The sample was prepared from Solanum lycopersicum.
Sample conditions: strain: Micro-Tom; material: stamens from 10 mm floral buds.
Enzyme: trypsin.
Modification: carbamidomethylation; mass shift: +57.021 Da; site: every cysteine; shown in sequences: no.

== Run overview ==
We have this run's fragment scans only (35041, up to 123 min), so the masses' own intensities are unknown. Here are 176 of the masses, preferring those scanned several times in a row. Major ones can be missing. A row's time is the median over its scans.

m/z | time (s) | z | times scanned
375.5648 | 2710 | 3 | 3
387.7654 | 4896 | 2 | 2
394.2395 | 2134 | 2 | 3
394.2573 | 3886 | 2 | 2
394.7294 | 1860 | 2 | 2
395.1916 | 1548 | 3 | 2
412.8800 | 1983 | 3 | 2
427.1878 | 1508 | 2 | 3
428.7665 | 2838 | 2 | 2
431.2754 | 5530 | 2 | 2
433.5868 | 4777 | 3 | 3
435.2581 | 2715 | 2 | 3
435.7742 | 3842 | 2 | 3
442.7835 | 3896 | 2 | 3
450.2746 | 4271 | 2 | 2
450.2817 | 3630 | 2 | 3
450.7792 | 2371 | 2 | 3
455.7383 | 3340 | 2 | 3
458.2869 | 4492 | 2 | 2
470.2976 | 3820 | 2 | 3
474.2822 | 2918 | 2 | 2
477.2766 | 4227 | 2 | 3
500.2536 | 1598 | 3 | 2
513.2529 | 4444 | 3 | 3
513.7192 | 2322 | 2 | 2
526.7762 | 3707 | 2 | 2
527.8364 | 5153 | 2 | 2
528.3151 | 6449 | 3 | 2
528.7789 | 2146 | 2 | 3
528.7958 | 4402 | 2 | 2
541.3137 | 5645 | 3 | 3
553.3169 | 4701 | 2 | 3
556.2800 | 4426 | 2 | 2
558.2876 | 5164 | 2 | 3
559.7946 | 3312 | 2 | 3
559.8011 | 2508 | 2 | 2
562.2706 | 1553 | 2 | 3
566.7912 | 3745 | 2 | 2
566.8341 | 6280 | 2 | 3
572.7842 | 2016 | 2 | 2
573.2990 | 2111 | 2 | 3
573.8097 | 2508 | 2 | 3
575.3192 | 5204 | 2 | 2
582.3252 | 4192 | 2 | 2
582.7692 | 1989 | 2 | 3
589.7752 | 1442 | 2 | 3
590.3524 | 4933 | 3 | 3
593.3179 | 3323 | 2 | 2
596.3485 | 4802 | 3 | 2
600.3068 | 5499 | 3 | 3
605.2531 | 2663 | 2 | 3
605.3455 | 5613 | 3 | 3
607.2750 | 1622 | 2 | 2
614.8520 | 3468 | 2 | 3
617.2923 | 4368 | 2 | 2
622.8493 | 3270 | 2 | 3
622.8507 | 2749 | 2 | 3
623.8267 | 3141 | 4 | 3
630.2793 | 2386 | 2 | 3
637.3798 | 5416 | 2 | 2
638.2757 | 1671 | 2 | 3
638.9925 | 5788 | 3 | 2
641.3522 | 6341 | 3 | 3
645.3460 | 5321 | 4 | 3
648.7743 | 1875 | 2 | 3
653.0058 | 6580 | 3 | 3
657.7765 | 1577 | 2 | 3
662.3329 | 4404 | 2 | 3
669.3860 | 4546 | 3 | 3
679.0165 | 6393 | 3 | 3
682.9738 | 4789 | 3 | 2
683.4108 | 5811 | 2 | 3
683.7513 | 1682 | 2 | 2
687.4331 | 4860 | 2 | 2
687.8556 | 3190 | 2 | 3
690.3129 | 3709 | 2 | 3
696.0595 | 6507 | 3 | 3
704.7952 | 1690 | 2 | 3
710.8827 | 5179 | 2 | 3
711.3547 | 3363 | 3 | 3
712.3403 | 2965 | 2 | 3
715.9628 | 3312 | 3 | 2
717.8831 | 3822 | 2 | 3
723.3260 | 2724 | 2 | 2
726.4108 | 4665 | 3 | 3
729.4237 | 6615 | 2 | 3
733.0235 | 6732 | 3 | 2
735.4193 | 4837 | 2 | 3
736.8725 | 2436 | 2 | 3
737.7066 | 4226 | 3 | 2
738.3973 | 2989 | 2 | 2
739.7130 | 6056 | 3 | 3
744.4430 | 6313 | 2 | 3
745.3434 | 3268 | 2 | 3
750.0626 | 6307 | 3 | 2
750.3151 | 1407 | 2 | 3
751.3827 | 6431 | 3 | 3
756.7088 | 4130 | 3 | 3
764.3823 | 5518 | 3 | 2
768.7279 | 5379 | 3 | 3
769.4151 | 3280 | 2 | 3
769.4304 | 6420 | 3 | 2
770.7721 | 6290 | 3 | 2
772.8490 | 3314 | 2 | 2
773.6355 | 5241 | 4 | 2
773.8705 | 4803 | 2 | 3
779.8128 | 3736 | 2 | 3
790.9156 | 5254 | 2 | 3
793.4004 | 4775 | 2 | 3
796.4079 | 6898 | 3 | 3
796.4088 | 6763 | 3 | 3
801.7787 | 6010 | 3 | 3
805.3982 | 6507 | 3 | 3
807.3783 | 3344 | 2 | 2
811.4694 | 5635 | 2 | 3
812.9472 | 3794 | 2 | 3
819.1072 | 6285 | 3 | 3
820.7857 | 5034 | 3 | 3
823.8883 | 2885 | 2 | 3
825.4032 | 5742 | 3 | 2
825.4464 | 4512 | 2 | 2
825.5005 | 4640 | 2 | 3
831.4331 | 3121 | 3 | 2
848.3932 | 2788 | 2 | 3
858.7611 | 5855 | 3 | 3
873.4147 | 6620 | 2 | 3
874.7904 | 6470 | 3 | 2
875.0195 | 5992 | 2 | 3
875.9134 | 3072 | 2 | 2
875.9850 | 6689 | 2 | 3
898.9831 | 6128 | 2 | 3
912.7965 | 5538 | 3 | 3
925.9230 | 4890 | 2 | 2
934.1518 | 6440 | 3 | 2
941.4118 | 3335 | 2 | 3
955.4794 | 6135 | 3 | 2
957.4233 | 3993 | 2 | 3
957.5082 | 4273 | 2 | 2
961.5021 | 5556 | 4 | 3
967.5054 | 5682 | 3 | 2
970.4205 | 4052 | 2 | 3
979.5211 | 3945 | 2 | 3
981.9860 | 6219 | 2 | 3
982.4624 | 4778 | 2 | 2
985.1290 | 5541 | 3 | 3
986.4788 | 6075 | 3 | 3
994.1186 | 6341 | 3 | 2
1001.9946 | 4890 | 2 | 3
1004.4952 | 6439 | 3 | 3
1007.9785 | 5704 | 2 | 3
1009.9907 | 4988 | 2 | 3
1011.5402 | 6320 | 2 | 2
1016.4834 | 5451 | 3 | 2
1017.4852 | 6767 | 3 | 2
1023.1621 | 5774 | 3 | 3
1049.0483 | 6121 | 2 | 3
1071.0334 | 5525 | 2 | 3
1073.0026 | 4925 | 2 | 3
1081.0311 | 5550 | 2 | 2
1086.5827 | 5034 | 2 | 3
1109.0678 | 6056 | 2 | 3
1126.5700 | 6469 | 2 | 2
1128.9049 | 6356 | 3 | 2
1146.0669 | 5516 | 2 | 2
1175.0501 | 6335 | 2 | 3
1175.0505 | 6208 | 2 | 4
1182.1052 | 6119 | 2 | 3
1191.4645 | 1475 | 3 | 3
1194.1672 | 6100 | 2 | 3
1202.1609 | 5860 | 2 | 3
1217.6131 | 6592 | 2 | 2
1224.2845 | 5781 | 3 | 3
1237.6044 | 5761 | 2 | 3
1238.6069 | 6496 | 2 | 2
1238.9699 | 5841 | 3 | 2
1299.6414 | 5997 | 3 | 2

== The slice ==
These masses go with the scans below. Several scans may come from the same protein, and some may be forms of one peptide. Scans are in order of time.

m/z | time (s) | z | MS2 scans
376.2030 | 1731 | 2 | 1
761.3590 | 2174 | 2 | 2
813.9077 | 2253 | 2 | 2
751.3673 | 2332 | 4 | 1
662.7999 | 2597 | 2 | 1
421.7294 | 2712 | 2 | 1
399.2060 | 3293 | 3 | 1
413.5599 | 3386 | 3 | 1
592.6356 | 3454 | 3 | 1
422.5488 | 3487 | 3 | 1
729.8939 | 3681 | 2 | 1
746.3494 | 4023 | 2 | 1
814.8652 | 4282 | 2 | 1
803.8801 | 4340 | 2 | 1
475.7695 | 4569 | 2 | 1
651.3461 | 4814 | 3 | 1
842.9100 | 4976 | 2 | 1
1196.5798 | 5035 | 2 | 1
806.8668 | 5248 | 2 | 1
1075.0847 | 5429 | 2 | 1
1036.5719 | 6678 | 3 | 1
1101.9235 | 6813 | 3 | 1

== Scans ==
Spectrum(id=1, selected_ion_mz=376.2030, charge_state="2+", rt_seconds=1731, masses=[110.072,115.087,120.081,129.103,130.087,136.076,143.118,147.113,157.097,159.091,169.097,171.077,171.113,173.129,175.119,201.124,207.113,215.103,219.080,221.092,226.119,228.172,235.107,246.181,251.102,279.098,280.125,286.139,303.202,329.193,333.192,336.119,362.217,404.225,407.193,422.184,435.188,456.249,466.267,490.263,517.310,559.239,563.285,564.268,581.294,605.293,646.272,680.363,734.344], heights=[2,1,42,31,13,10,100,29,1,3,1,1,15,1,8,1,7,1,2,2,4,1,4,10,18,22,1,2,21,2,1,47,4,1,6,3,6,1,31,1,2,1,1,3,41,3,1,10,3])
Candidate: AVDYGVK - 99%
From: Complex III subunit 9 (LOC101258330, A0A3Q7IZ93)
What each peak is:
| m/z | ion |
|---|---|
| 129.103 | y1-H2O+ |
| 130.087 | y1-NH3+ |
| 136.076 | Y immonium |
| 143.118 | a2+ |
| 147.113 | y1+ |
| 157.097 | internal-GV |
| 171.113 | b2+ |
| 215.103 | internal-VD |
| 221.092 | internal-YG |
| 228.172 | y2-H2O+ |
| 246.181 | y2+ |
| 251.102 | internal-DY-CO |
| 279.098 | internal-DY |
| 286.139 | b3+ |
| 303.202 | y3+ |
| 336.119 | internal-DYG |
| 435.188 | internal-VDYG |
| 466.267 | y4+ |
| 563.285 | y5-H2O+ |
| 564.268 | y5-NH3+ |
| 581.294 | y5+ |
| 605.293 | b6+ |
| 680.363 | y6+ |

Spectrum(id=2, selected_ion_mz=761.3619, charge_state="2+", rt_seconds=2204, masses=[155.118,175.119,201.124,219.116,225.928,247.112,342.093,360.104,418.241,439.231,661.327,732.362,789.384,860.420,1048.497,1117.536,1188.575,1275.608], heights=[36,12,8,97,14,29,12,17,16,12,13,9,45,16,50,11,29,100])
Candidate: unassigned

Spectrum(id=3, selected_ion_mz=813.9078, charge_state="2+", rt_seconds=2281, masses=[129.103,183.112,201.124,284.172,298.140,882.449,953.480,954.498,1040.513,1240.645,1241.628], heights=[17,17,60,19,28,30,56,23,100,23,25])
Candidate: EVSASLSAGNNDVVHK - 90%
From: Glucose-6-phosphate isomerase (A0A3Q7G7S9)
What each peak is:
| m/z | ion |
|---|---|
| 129.103 | y1-H2O+ |
| 201.124 | a2+ |
| 284.172 | y2+ |
| 298.140 | b3-H2O+ |
| 882.449 | y8+ |
| 953.480 | y9+ |
| 1040.513 | y10+ |

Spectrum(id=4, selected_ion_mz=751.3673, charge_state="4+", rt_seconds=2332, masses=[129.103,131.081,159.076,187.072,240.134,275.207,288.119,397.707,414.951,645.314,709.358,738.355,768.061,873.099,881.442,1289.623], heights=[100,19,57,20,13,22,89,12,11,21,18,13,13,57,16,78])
Candidate: unidentified

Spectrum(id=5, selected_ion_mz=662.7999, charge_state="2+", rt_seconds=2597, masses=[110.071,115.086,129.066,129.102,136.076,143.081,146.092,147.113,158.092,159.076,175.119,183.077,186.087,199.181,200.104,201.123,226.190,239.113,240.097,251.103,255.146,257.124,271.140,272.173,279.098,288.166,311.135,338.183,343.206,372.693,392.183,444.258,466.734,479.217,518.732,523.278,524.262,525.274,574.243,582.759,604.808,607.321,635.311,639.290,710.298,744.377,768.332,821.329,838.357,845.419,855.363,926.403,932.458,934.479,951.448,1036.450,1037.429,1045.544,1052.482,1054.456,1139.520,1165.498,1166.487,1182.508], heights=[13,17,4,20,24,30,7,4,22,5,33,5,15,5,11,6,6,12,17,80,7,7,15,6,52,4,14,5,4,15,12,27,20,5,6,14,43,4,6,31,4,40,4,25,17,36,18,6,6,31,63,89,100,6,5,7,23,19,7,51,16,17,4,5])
Candidate: AAQQASEDWYR - 99%
From: Membrane-associated 30 kDa protein, chloroplastic (LOC101257824, A0A3Q7IQI8)
What each peak is:
| m/z | ion |
|---|---|
| 115.086 | a2+ |
| 136.076 | Y immonium |
| 143.081 | b2+ |
| 158.092 | y1-NH3+ |
| 159.076 | internal-AS |
| 175.119 | y1+ |
| 200.104 | internal-AQ |
| 257.124 | internal-QQ |
| 271.140 | b3+ |
| 338.183 | y2+ |
| 518.732 | y8-H2O++ |
| 524.262 | y3+ |
| 582.759 | y9-H2O++ |
| 639.290 | y4+ |
| 768.332 | y5+ |
| 855.363 | y6+ |
| 926.403 | y7+ |
| 1036.450 | y8-H2O+ |
| 1037.429 | y8-NH3+ |
| 1054.456 | y8+ |
| 1165.498 | y9-NH3+ |
| 1182.508 | y9+ |

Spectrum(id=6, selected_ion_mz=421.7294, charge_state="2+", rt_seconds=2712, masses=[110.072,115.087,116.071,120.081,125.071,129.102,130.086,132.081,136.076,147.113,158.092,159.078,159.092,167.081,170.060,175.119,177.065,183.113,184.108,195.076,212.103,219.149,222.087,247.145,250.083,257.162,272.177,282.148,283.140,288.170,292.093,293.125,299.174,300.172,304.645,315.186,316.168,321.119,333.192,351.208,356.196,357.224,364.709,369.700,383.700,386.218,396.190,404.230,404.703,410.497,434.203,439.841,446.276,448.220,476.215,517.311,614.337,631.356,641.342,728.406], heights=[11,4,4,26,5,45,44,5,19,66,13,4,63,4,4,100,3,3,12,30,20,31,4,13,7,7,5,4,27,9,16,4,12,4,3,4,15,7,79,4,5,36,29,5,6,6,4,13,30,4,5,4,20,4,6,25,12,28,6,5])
Candidate: NPNALWK - 99%
From: Glucose-6-phosphate isomerase (A0A3Q7G7S9)
What each peak is:
| m/z | ion |
|---|---|
| 129.102 | y1-H2O+ |
| 130.086 | y1-NH3+ |
| 147.113 | y1+ |
| 159.092 | W immonium |
| 184.108 | a2+ |
| 195.076 | b2-NH3+ |
| 212.103 | b2+ |
| 272.177 | internal-LW-CO |
| 283.140 | internal-PNA |
| 299.174 | internal-NAL |
| 300.172 | internal-LW |
| 316.168 | y2-NH3+ |
| 333.192 | y2+ |
| 356.196 | y6-NH3++ |
| 364.709 | y6++ |
| 446.276 | y3+ |
| 517.311 | y4+ |
| 631.356 | y5+ |
| 728.406 | y6+ |

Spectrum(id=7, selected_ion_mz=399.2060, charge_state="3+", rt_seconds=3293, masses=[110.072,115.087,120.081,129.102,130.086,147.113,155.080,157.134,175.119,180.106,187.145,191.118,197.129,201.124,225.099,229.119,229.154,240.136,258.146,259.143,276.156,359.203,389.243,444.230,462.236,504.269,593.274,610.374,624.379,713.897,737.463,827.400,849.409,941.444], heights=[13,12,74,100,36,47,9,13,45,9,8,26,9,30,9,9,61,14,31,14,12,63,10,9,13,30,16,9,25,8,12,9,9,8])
Candidate: AFKDMVDLEK - 99%
From: Glucose-6-phosphate isomerase (A0A3Q7G7S9)
What each peak is:
| m/z | ion |
|---|---|
| 120.081 | F immonium |
| 129.102 | y1-H2O+ |
| 130.086 | y1-NH3+ |
| 147.113 | y1+ |
| 191.118 | a2+ |
| 258.146 | y2-H2O+ |
| 276.156 | y2+ |
| 389.243 | y3+ |
| 444.230 | b4-H2O+ |
| 462.236 | b4+ |
| 504.269 | y4+ |
| 593.274 | b5+ |
| 849.409 | y7+ |

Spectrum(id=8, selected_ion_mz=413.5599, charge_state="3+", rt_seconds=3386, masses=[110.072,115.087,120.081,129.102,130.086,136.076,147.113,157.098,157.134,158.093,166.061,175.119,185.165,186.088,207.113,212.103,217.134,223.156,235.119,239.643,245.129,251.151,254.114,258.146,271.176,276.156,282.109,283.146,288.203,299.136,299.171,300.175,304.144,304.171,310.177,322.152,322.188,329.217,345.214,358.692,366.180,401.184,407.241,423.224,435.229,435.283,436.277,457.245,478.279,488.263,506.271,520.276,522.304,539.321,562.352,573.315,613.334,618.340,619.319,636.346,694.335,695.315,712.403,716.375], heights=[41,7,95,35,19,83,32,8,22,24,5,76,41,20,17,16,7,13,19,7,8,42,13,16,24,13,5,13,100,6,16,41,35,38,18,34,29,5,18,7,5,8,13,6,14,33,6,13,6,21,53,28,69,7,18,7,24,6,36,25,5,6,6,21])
Candidate: SPHLAPNSFLR - 99%
From: Glucose-6-phosphate isomerase (A0A3Q7G7S9)
What each peak is:
| m/z | ion |
|---|---|
| 110.072 | H immonium |
| 120.081 | F immonium |
| 157.098 | a2+ |
| 158.093 | y1-NH3+ |
| 175.119 | y1+ |
| 212.103 | internal-PN |
| 223.156 | internal-HL-CO |
| 235.119 | internal-PH |
| 251.151 | internal-HL |
| 271.176 | y2-NH3+ |
| 288.203 | y2+ |
| 299.136 | internal-PNS |
| 304.144 | b3-H2O+ |
| 322.152 | b3+ |
| 322.188 | internal-HLA |
| 358.692 | y6-NH3++ |
| 478.279 | a5+ |
| 488.263 | b5-H2O+ |
| 506.271 | b5+ |
| 522.304 | y4+ |
| 618.340 | y5-H2O+ |
| 619.319 | y5-NH3+ |
| 636.346 | y5+ |
| 716.375 | y6-NH3+ |

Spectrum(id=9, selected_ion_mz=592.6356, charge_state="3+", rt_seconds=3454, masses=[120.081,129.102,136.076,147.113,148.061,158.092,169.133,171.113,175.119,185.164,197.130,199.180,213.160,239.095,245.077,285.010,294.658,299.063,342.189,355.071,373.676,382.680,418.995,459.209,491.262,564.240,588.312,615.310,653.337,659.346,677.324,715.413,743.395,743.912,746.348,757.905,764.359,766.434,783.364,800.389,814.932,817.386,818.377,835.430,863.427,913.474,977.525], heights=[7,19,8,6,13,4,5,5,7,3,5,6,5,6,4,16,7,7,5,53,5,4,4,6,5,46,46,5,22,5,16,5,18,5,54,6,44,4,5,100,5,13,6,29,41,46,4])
Candidate: RYEDISVLGQRPVDE - 99%
From: Complex III subunit 9 (LOC101258330, A0A3Q7IZ93)
What each peak is:
| m/z | ion |
|---|---|
| 136.076 | Y immonium |
| 148.061 | y1+ |
| 169.133 | internal-PV-CO |
| 171.113 | internal-LG |
| 185.164 | internal-VL-CO |
| 197.130 | internal-PV |
| 213.160 | internal-VL |
| 245.077 | y2-H2O+ |
| 342.189 | internal-GQR |
| 373.676 | b6-H2O++ |
| 382.680 | b6++ |
| 459.209 | y4+ |
| 564.240 | b4+ |
| 615.310 | y5+ |
| 659.346 | b11++ |
| 677.324 | b5+ |
| 746.348 | b6-H2O+ |
| 764.359 | b6+ |
| 783.364 | y7-NH3+ |
| 800.389 | y7+ |
| 835.430 | a7+ |
| 863.427 | b7+ |
| 913.474 | y8+ |

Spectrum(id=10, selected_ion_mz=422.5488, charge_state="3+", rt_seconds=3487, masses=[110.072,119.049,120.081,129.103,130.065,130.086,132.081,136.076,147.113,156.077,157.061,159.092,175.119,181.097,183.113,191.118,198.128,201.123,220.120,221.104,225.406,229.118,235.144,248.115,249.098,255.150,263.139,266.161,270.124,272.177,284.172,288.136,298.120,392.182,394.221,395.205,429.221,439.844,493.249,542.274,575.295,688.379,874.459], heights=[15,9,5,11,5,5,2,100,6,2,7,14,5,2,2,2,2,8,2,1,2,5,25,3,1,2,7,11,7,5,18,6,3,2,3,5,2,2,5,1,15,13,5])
Candidate: YVEWLYQHK - 99%
From: Glucose-6-phosphate isomerase (A0A3Q7G7S9)
What each peak is:
| m/z | ion |
|---|---|
| 110.072 | H immonium |
| 129.103 | y1-H2O+ |
| 130.086 | y1-NH3+ |
| 136.076 | Y immonium |
| 147.113 | y1+ |
| 159.092 | W immonium |
| 201.123 | internal-VE-CO |
| 229.118 | internal-VE |
| 235.144 | a2+ |
| 263.139 | b2+ |
| 266.161 | y2-H2O+ |
| 284.172 | y2+ |
| 392.182 | b3+ |
| 394.221 | y3-H2O+ |
| 395.205 | y3-NH3+ |
| 429.221 | y6-NH3++ |
| 493.249 | y7-H2O++ |
| 542.274 | internal-LYQH |
| 575.295 | y4+ |
| 688.379 | y5+ |
| 874.459 | y6+ |

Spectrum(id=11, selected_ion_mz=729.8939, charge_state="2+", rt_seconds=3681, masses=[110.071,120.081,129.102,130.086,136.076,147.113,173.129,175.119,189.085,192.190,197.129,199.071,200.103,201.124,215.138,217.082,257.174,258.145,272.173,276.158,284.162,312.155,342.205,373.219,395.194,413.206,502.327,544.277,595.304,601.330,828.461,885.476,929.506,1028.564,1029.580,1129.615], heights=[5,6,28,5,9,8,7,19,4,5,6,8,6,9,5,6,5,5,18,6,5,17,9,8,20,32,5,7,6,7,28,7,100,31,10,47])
Candidate: ESITVTVQEVTPR - 99%
From: Glucose-6-phosphate isomerase (A0A3Q7G7S9)
What each peak is:
| m/z | ion |
|---|---|
| 173.129 | internal-SI-CO |
| 175.119 | y1+ |
| 189.085 | a2+ |
| 197.129 | internal-IT-H2O |
| 199.071 | b2-H2O+ |
| 201.124 | internal-SI |
| 215.138 | internal-IT |
| 217.082 | b2+ |
| 272.173 | y2+ |
| 312.155 | b3-H2O+ |
| 373.219 | y3+ |
| 413.206 | b4-H2O+ |
| 601.330 | y5+ |
| 828.461 | y7+ |
| 929.506 | y8+ |
| 1028.564 | y9+ |
| 1129.615 | y10+ |

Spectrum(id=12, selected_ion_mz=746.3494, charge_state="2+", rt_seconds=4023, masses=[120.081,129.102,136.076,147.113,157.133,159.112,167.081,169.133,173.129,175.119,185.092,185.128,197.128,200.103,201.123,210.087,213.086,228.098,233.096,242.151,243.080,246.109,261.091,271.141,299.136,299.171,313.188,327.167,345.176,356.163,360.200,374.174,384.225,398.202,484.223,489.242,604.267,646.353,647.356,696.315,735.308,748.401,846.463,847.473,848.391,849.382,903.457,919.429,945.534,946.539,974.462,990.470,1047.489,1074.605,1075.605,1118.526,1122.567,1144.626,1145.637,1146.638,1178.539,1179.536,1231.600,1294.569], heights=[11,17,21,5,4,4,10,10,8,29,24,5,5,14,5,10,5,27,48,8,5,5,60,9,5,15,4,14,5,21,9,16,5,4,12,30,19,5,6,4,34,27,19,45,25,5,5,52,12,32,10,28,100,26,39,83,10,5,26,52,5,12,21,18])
Candidate: EMLAGAALMDEANR - 99%
From: Glucose-6-phosphate isomerase (A0A3Q7G7S9)
What each peak is:
| m/z | ion |
|---|---|
| 157.133 | internal-LA-CO |
| 175.119 | y1+ |
| 185.128 | internal-LA |
| 200.103 | internal-AGA |
| 233.096 | a2+ |
| 242.151 | internal-LAG |
| 243.080 | b2-H2O+ |
| 261.091 | b2+ |
| 271.141 | internal-AGAA |
| 313.188 | internal-LAGA |
| 356.163 | b3-H2O+ |
| 360.200 | y3+ |
| 374.174 | b3+ |
| 484.223 | b5-H2O+ |
| 489.242 | y4+ |
| 604.267 | y5+ |
| 735.308 | y6+ |
| 848.391 | y7+ |
| 919.429 | y8+ |
| 990.470 | y9+ |
| 1047.489 | y10+ |
| 1118.526 | y11+ |
| 1231.600 | y12+ |
Probably co-isolated: ASSVAQVVTTLQER/2 at m/z 744.90, with b3+ 246.109, b4+ 345.176, y5+ 646.353, y7+ 846.463, y8+ 945.534, y10+ 1144.626

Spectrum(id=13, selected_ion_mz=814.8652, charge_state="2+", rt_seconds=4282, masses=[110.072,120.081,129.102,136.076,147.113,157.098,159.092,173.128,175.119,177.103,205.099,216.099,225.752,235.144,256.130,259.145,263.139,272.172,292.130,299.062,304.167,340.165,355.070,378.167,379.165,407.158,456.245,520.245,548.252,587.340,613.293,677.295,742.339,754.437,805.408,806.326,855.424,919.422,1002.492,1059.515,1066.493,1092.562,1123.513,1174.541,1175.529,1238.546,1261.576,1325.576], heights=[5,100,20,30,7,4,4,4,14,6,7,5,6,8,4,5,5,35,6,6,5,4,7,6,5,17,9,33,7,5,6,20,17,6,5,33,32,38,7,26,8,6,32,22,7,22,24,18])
Candidate: VGFSDGFLEEM[Oxidation]EPR - 99%
From: Glucose-6-phosphate isomerase (A0A3Q7G7S9)
What each peak is:
| m/z | ion |
|---|---|
| 120.081 | F immonium |
| 129.102 | a2+ |
| 157.098 | b2+ |
| 175.119 | y1+ |
| 177.103 | internal-GF-CO |
| 205.099 | internal-GF |
| 272.172 | y2+ |
| 292.130 | internal-GFS |
| 304.167 | b3+ |
| 407.158 | internal-GFSD |
| 548.252 | y4+ |
| 613.293 | y5-CH4SO+ |
| 677.295 | y5+ |
| 742.339 | y6-CH4SO+ |
| 855.424 | y7-CH4SO+ |
| 919.422 | y7+ |
| 1002.492 | y8-CH4SO+ |
| 1059.515 | y9-CH4SO+ |
| 1066.493 | y8+ |
| 1123.513 | y9+ |
| 1174.541 | y10-CH4SO+ |
| 1238.546 | y10+ |
| 1261.576 | y11-CH4SO+ |
| 1325.576 | y11+ |

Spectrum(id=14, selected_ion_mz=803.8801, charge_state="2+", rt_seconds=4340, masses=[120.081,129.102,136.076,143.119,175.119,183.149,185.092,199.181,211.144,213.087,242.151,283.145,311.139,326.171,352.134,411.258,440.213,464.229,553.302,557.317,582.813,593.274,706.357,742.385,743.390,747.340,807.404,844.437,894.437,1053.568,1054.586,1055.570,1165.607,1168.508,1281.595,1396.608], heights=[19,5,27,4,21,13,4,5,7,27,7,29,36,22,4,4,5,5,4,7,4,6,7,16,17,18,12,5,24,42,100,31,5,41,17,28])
Candidate: LPDLNCSTIESAMR - 99%
From: Large ribosomal subunit protein uL11c (A0A3Q7HVF7)
What each peak is:
| m/z | ion |
|---|---|
| 175.119 | y1+ |
| 183.149 | a2+ |
| 211.144 | b2+ |
| 326.171 | b3+ |
| 440.213 | internal-PDLN |
| 464.229 | y4+ |
| 553.302 | b5+ |
| 593.274 | y5+ |
| 706.357 | y6+ |
| 747.340 | y13++ |
| 807.404 | y7+ |
| 894.437 | y8+ |
| 1168.508 | y10+ |
| 1281.595 | y11+ |
| 1396.608 | y12+ |

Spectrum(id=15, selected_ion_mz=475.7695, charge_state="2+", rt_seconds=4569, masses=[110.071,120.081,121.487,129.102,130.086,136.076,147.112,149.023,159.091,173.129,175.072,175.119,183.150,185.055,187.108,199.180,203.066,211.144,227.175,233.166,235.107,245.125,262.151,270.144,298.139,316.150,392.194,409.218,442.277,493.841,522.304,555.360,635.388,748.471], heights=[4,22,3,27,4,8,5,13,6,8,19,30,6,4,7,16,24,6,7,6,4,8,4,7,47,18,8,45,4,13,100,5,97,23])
Candidate: DSLLLFSR - 99%
From: Glucose-6-phosphate isomerase (A0A3Q7G7S9)
What each peak is:
| m/z | ion |
|---|---|
| 120.081 | F immonium |
| 175.072 | a2+ |
| 175.119 | y1+ |
| 185.055 | b2-H2O+ |
| 199.180 | internal-LL-CO |
| 203.066 | b2+ |
| 227.175 | internal-LL |
| 235.107 | internal-FS |
| 245.125 | y2-NH3+ |
| 262.151 | y2+ |
| 298.139 | b3-H2O+ |
| 316.150 | b3+ |
| 392.194 | y3-NH3+ |
| 409.218 | y3+ |
| 522.304 | y4+ |
| 635.388 | y5+ |
| 748.471 | y6+ |

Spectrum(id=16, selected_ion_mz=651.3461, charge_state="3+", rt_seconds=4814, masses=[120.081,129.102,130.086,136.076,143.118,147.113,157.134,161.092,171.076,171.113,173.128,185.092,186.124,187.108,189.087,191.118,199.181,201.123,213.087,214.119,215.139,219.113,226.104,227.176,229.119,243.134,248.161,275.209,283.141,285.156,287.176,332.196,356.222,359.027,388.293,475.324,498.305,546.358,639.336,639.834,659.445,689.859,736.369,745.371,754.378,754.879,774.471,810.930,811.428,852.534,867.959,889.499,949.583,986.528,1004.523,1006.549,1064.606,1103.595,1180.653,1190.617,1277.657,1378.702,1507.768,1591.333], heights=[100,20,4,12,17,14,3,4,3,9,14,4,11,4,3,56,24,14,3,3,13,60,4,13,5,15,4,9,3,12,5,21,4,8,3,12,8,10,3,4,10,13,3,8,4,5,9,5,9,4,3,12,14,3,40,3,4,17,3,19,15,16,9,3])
Candidate: FALLETSSVDDDLASLKK - 99%
From: Membrane-associated 30 kDa protein, chloroplastic (LOC101257824, A0A3Q7IQI8)
What each peak is:
| m/z | ion |
|---|---|
| 120.081 | F immonium |
| 129.102 | y1-H2O+ |
| 130.086 | y1-NH3+ |
| 147.113 | y1+ |
| 161.092 | internal-TS-CO |
| 171.076 | internal-TS-H2O |
| 173.128 | internal-SL-CO |
| 187.108 | internal-SV |
| 189.087 | internal-TS |
| 191.118 | a2+ |
| 199.181 | internal-LL-CO |
| 201.123 | internal-SL |
| 215.139 | internal-LE-CO |
| 219.113 | b2+ |
| 227.176 | internal-LL |
| 229.119 | internal-DL |
| 243.134 | internal-LE |
| 275.209 | y2+ |
| 332.196 | b3+ |
| 388.293 | y3+ |
| 475.324 | y4+ |
| 546.358 | y5+ |
| 639.336 | y12++ |
| 639.834 | y12++ 13C |
| 659.445 | y6+ |
| 689.859 | y13++ |
| 745.371 | y14-H2O++ |
| 754.378 | y14++ |
| 754.879 | y14++ 13C |
| 774.471 | y7+ |
| 810.930 | y15++ |
| 811.428 | y15++ 13C |
| 889.499 | y8+ |
| 986.528 | y9-H2O+ |
| 1004.523 | y9+ |
| 1103.595 | y10+ |
| 1190.617 | y11+ |
| 1277.657 | y12+ |
| 1378.702 | y13+ |
| 1507.768 | y14+ |

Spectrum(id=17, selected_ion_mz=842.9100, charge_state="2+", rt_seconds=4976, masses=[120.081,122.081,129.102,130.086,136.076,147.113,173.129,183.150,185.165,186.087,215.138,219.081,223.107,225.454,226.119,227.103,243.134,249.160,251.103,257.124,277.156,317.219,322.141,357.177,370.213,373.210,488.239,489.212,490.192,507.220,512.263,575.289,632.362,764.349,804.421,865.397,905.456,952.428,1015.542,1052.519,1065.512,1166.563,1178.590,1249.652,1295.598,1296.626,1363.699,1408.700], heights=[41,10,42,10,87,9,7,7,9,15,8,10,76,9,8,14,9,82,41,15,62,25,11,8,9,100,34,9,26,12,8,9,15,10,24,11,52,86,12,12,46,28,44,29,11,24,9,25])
Candidate: SYANALISTFEDPEK - 99%
From: Membrane-associated 30 kDa protein, chloroplastic (LOC101257824, A0A3Q7IQI8)
What each peak is:
| m/z | ion |
|---|---|
| 120.081 | F immonium |
| 129.102 | y1-H2O+ |
| 130.086 | y1-NH3+ |
| 136.076 | Y immonium |
| 147.113 | y1+ |
| 186.087 | internal-AN |
| 223.107 | a2+ |
| 227.103 | internal-PE |
| 251.103 | b2+ |
| 257.124 | internal-ANA |
| 322.141 | b3+ |
| 370.213 | internal-ANAL |
| 373.210 | y3+ |
| 488.239 | y4+ |
| 489.212 | b5-H2O+ |
| 490.192 | b5-NH3+ |
| 507.220 | b5+ |
| 764.349 | y6+ |
| 865.397 | y7+ |
| 952.428 | y8+ |
| 1065.512 | y9+ |
| 1178.590 | y10+ |
| 1249.652 | y11+ |
| 1295.598 | b12-NH3+ |
| 1363.699 | y12+ |

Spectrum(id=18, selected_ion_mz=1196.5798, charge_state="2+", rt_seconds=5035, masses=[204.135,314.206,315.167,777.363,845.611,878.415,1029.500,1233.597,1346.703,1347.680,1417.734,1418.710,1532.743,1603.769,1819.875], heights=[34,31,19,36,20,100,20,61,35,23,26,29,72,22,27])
Candidate: VLTMESQADALNQLTSDELEGK - 90%
From: Membrane-associated 30 kDa protein, chloroplastic (LOC101257824, A0A3Q7IQI8)
What each peak is:
| m/z | ion |
|---|---|
| 204.135 | y2+ |
| 314.206 | b3+ |
| 315.167 | y3-H2O+ |
| 777.363 | y7+ |
| 878.415 | y8+ |
| 1233.597 | y11+ |
| 1346.703 | y12+ |
| 1417.734 | y13+ |
| 1532.743 | y14+ |
| 1603.769 | y15+ |

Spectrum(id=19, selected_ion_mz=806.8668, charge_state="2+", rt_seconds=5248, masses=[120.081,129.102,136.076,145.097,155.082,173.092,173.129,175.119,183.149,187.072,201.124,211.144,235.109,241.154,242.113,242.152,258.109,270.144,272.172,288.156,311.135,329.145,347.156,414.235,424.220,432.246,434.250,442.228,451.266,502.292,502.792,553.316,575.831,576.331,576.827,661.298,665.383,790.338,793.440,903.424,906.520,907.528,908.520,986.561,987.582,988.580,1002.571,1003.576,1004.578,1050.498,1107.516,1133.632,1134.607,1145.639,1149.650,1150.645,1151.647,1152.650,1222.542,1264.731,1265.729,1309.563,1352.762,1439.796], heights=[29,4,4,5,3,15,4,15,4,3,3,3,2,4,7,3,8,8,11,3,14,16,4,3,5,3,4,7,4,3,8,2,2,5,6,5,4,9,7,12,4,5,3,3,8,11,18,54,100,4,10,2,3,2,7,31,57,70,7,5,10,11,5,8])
Compared with scan 13, this peptide measures about 16.00 Da lighter. The peaks in common include that scan's y1+ and y2+. Shifted by that mass: that scan's y5+ to 661.298, y7+ to 903.424, y8+ to 1050.498, y9+ to 1107.516, y10+ to 1222.542.
Candidate: VGFSDGFLEEMEPR - 99%
From: Glucose-6-phosphate isomerase (A0A3Q7G7S9)
What each peak is:
| m/z | ion |
|---|---|
| 120.081 | F immonium |
| 129.102 | a2+ |
| 175.119 | y1+ |
| 272.172 | y2+ |
| 661.298 | y5+ |
| 790.338 | y6+ |
| 903.424 | y7+ |
| 1050.498 | y8+ |
| 1107.516 | y9+ |
| 1222.542 | y10+ |
| 1309.563 | y11+ |

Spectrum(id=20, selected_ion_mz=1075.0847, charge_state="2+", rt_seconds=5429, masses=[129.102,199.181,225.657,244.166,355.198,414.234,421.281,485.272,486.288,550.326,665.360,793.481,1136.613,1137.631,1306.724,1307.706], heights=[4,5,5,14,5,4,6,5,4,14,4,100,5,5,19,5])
Candidate: IIAGTAANMGIDIDPPILEPK - 90%
From: Large ribosomal subunit protein uL11c (A0A3Q7HVF7)
What each peak is:
| m/z | ion |
|---|---|
| 129.102 | y1-H2O+ |
| 199.181 | a2+ |
| 244.166 | y2+ |
| 355.198 | y3-H2O+ |
| 421.281 | internal-PPIL |
| 486.288 | y4+ |
| 550.326 | internal-PPILE |
| 793.481 | y7+ |
| 1136.613 | y10+ |
| 1306.724 | y12+ |

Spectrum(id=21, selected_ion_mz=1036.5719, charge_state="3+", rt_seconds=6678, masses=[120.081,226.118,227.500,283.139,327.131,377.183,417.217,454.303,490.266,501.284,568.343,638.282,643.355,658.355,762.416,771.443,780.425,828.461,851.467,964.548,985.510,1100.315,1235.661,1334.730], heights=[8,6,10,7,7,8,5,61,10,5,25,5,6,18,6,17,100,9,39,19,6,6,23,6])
Candidate: FTQILSVGIGGSALGPQFVAEALAPDNPPLK - 90%
From: Glucose-6-phosphate isomerase (A0A3Q7G7S9)
What each peak is:
| m/z | ion |
|---|---|
| 120.081 | F immonium |
| 226.118 | internal-PQ |
| 283.139 | internal-GPQ |
| 327.131 | internal-PDN |
| 377.183 | b3+ |
| 454.303 | y4+ |
| 490.266 | b4+ |
| 568.343 | y5+ |
| 762.416 | y7-H2O+ |
| 771.443 | b7-H2O+ |
| 780.425 | y7+ |
| 828.461 | b8-H2O+ |
| 851.467 | y8+ |
| 964.548 | y9+ |
| 1235.661 | y12+ |
| 1334.730 | y13+ |

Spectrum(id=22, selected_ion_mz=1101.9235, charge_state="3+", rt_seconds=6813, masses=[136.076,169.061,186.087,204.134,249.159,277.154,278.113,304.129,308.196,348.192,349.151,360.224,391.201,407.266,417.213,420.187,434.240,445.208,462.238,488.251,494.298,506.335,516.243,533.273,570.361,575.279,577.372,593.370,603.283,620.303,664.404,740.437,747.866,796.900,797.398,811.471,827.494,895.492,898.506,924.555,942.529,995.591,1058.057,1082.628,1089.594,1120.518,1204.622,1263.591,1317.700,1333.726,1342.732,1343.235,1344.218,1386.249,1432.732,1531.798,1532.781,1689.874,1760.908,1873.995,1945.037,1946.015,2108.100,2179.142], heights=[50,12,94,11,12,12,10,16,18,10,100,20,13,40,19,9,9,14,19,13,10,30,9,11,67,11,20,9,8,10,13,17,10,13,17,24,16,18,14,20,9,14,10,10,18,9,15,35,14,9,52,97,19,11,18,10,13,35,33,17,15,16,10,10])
Candidate: unidentified

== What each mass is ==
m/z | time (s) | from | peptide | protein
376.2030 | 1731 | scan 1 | AVDYGVK | Complex III subunit 9 (A0A3Q7IZ93)
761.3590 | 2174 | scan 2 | no label | -
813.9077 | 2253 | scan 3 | EVSASLSAGNNDVVHK | Glucose-6-phosphate isomerase (A0A3Q7G7S9)
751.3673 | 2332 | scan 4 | no label | -
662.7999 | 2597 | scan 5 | AAQQASEDWYR | Membrane-associated 30 kDa protein, chloroplastic (A0A3Q7IQI8)
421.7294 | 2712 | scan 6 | NPNALWK | Glucose-6-phosphate isomerase (A0A3Q7G7S9)
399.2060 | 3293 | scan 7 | AFKDMVDLEK | Glucose-6-phosphate isomerase (A0A3Q7G7S9)
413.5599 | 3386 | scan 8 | SPHLAPNSFLR | Glucose-6-phosphate isomerase (A0A3Q7G7S9)
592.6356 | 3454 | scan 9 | RYEDISVLGQRPVDE | Complex III subunit 9 (A0A3Q7IZ93)
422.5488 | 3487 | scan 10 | YVEWLYQHK | Glucose-6-phosphate isomerase (A0A3Q7G7S9)
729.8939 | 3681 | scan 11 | ESITVTVQEVTPR | Glucose-6-phosphate isomerase (A0A3Q7G7S9)
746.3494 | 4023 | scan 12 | EMLAGAALMDEANR | Glucose-6-phosphate isomerase (A0A3Q7G7S9)
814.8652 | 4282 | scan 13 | VGFSDGFLEEM[Oxidation]EPR | Glucose-6-phosphate isomerase (A0A3Q7G7S9)
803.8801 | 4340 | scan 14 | LPDLNCSTIESAMR | Large ribosomal subunit protein uL11c (A0A3Q7HVF7)
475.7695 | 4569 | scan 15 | DSLLLFSR | Glucose-6-phosphate isomerase (A0A3Q7G7S9)
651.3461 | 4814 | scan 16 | FALLETSSVDDDLASLKK | Membrane-associated 30 kDa protein, chloroplastic (A0A3Q7IQI8)
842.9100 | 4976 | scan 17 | SYANALISTFEDPEK | Membrane-associated 30 kDa protein, chloroplastic (A0A3Q7IQI8)
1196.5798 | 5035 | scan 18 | VLTMESQADALNQLTSDELEGK | Membrane-associated 30 kDa protein, chloroplastic (A0A3Q7IQI8)
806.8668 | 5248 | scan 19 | VGFSDGFLEEMEPR | Glucose-6-phosphate isomerase (A0A3Q7G7S9)
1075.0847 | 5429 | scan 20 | IIAGTAANMGIDIDPPILEPK | Large ribosomal subunit protein uL11c (A0A3Q7HVF7)
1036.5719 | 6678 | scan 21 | FTQILSVGIGGSALGPQFVAEALAPDNPPLK | Glucose-6-phosphate isomerase (A0A3Q7G7S9)
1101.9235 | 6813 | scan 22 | no label | -

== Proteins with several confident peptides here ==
- Scans 1 and 9: 2 peptides of Complex III subunit 9 (LOC101258330, A0A3Q7IZ93). These scans cover residues 41-47 and 58-72 of its 72 residues.
- Scans 3, 6, 7, 8, 10, 11, 12, 13, 15, 19 and 21: 10 peptides of Glucose-6-phosphate isomerase (A0A3Q7G7S9). These scans cover residues 50-65, 76-82, 84-92, 103-116, 120-129, 148-158, 188-218, 333-346, 381-388 and 526-538 of its 1891 residues.
- Scans 5, 16, 17 and 18: 4 peptides of Membrane-associated 30 kDa protein, chloroplastic (LOC101257824, A0A3Q7IQI8). These scans cover residues 83-97, 133-143 and 245-284 of its 330 residues.
- Scans 14 and 20: 2 peptides of Large ribosomal subunit protein uL11c (A0A3Q7HVF7). These scans cover residues 220-254 of its 260 residues.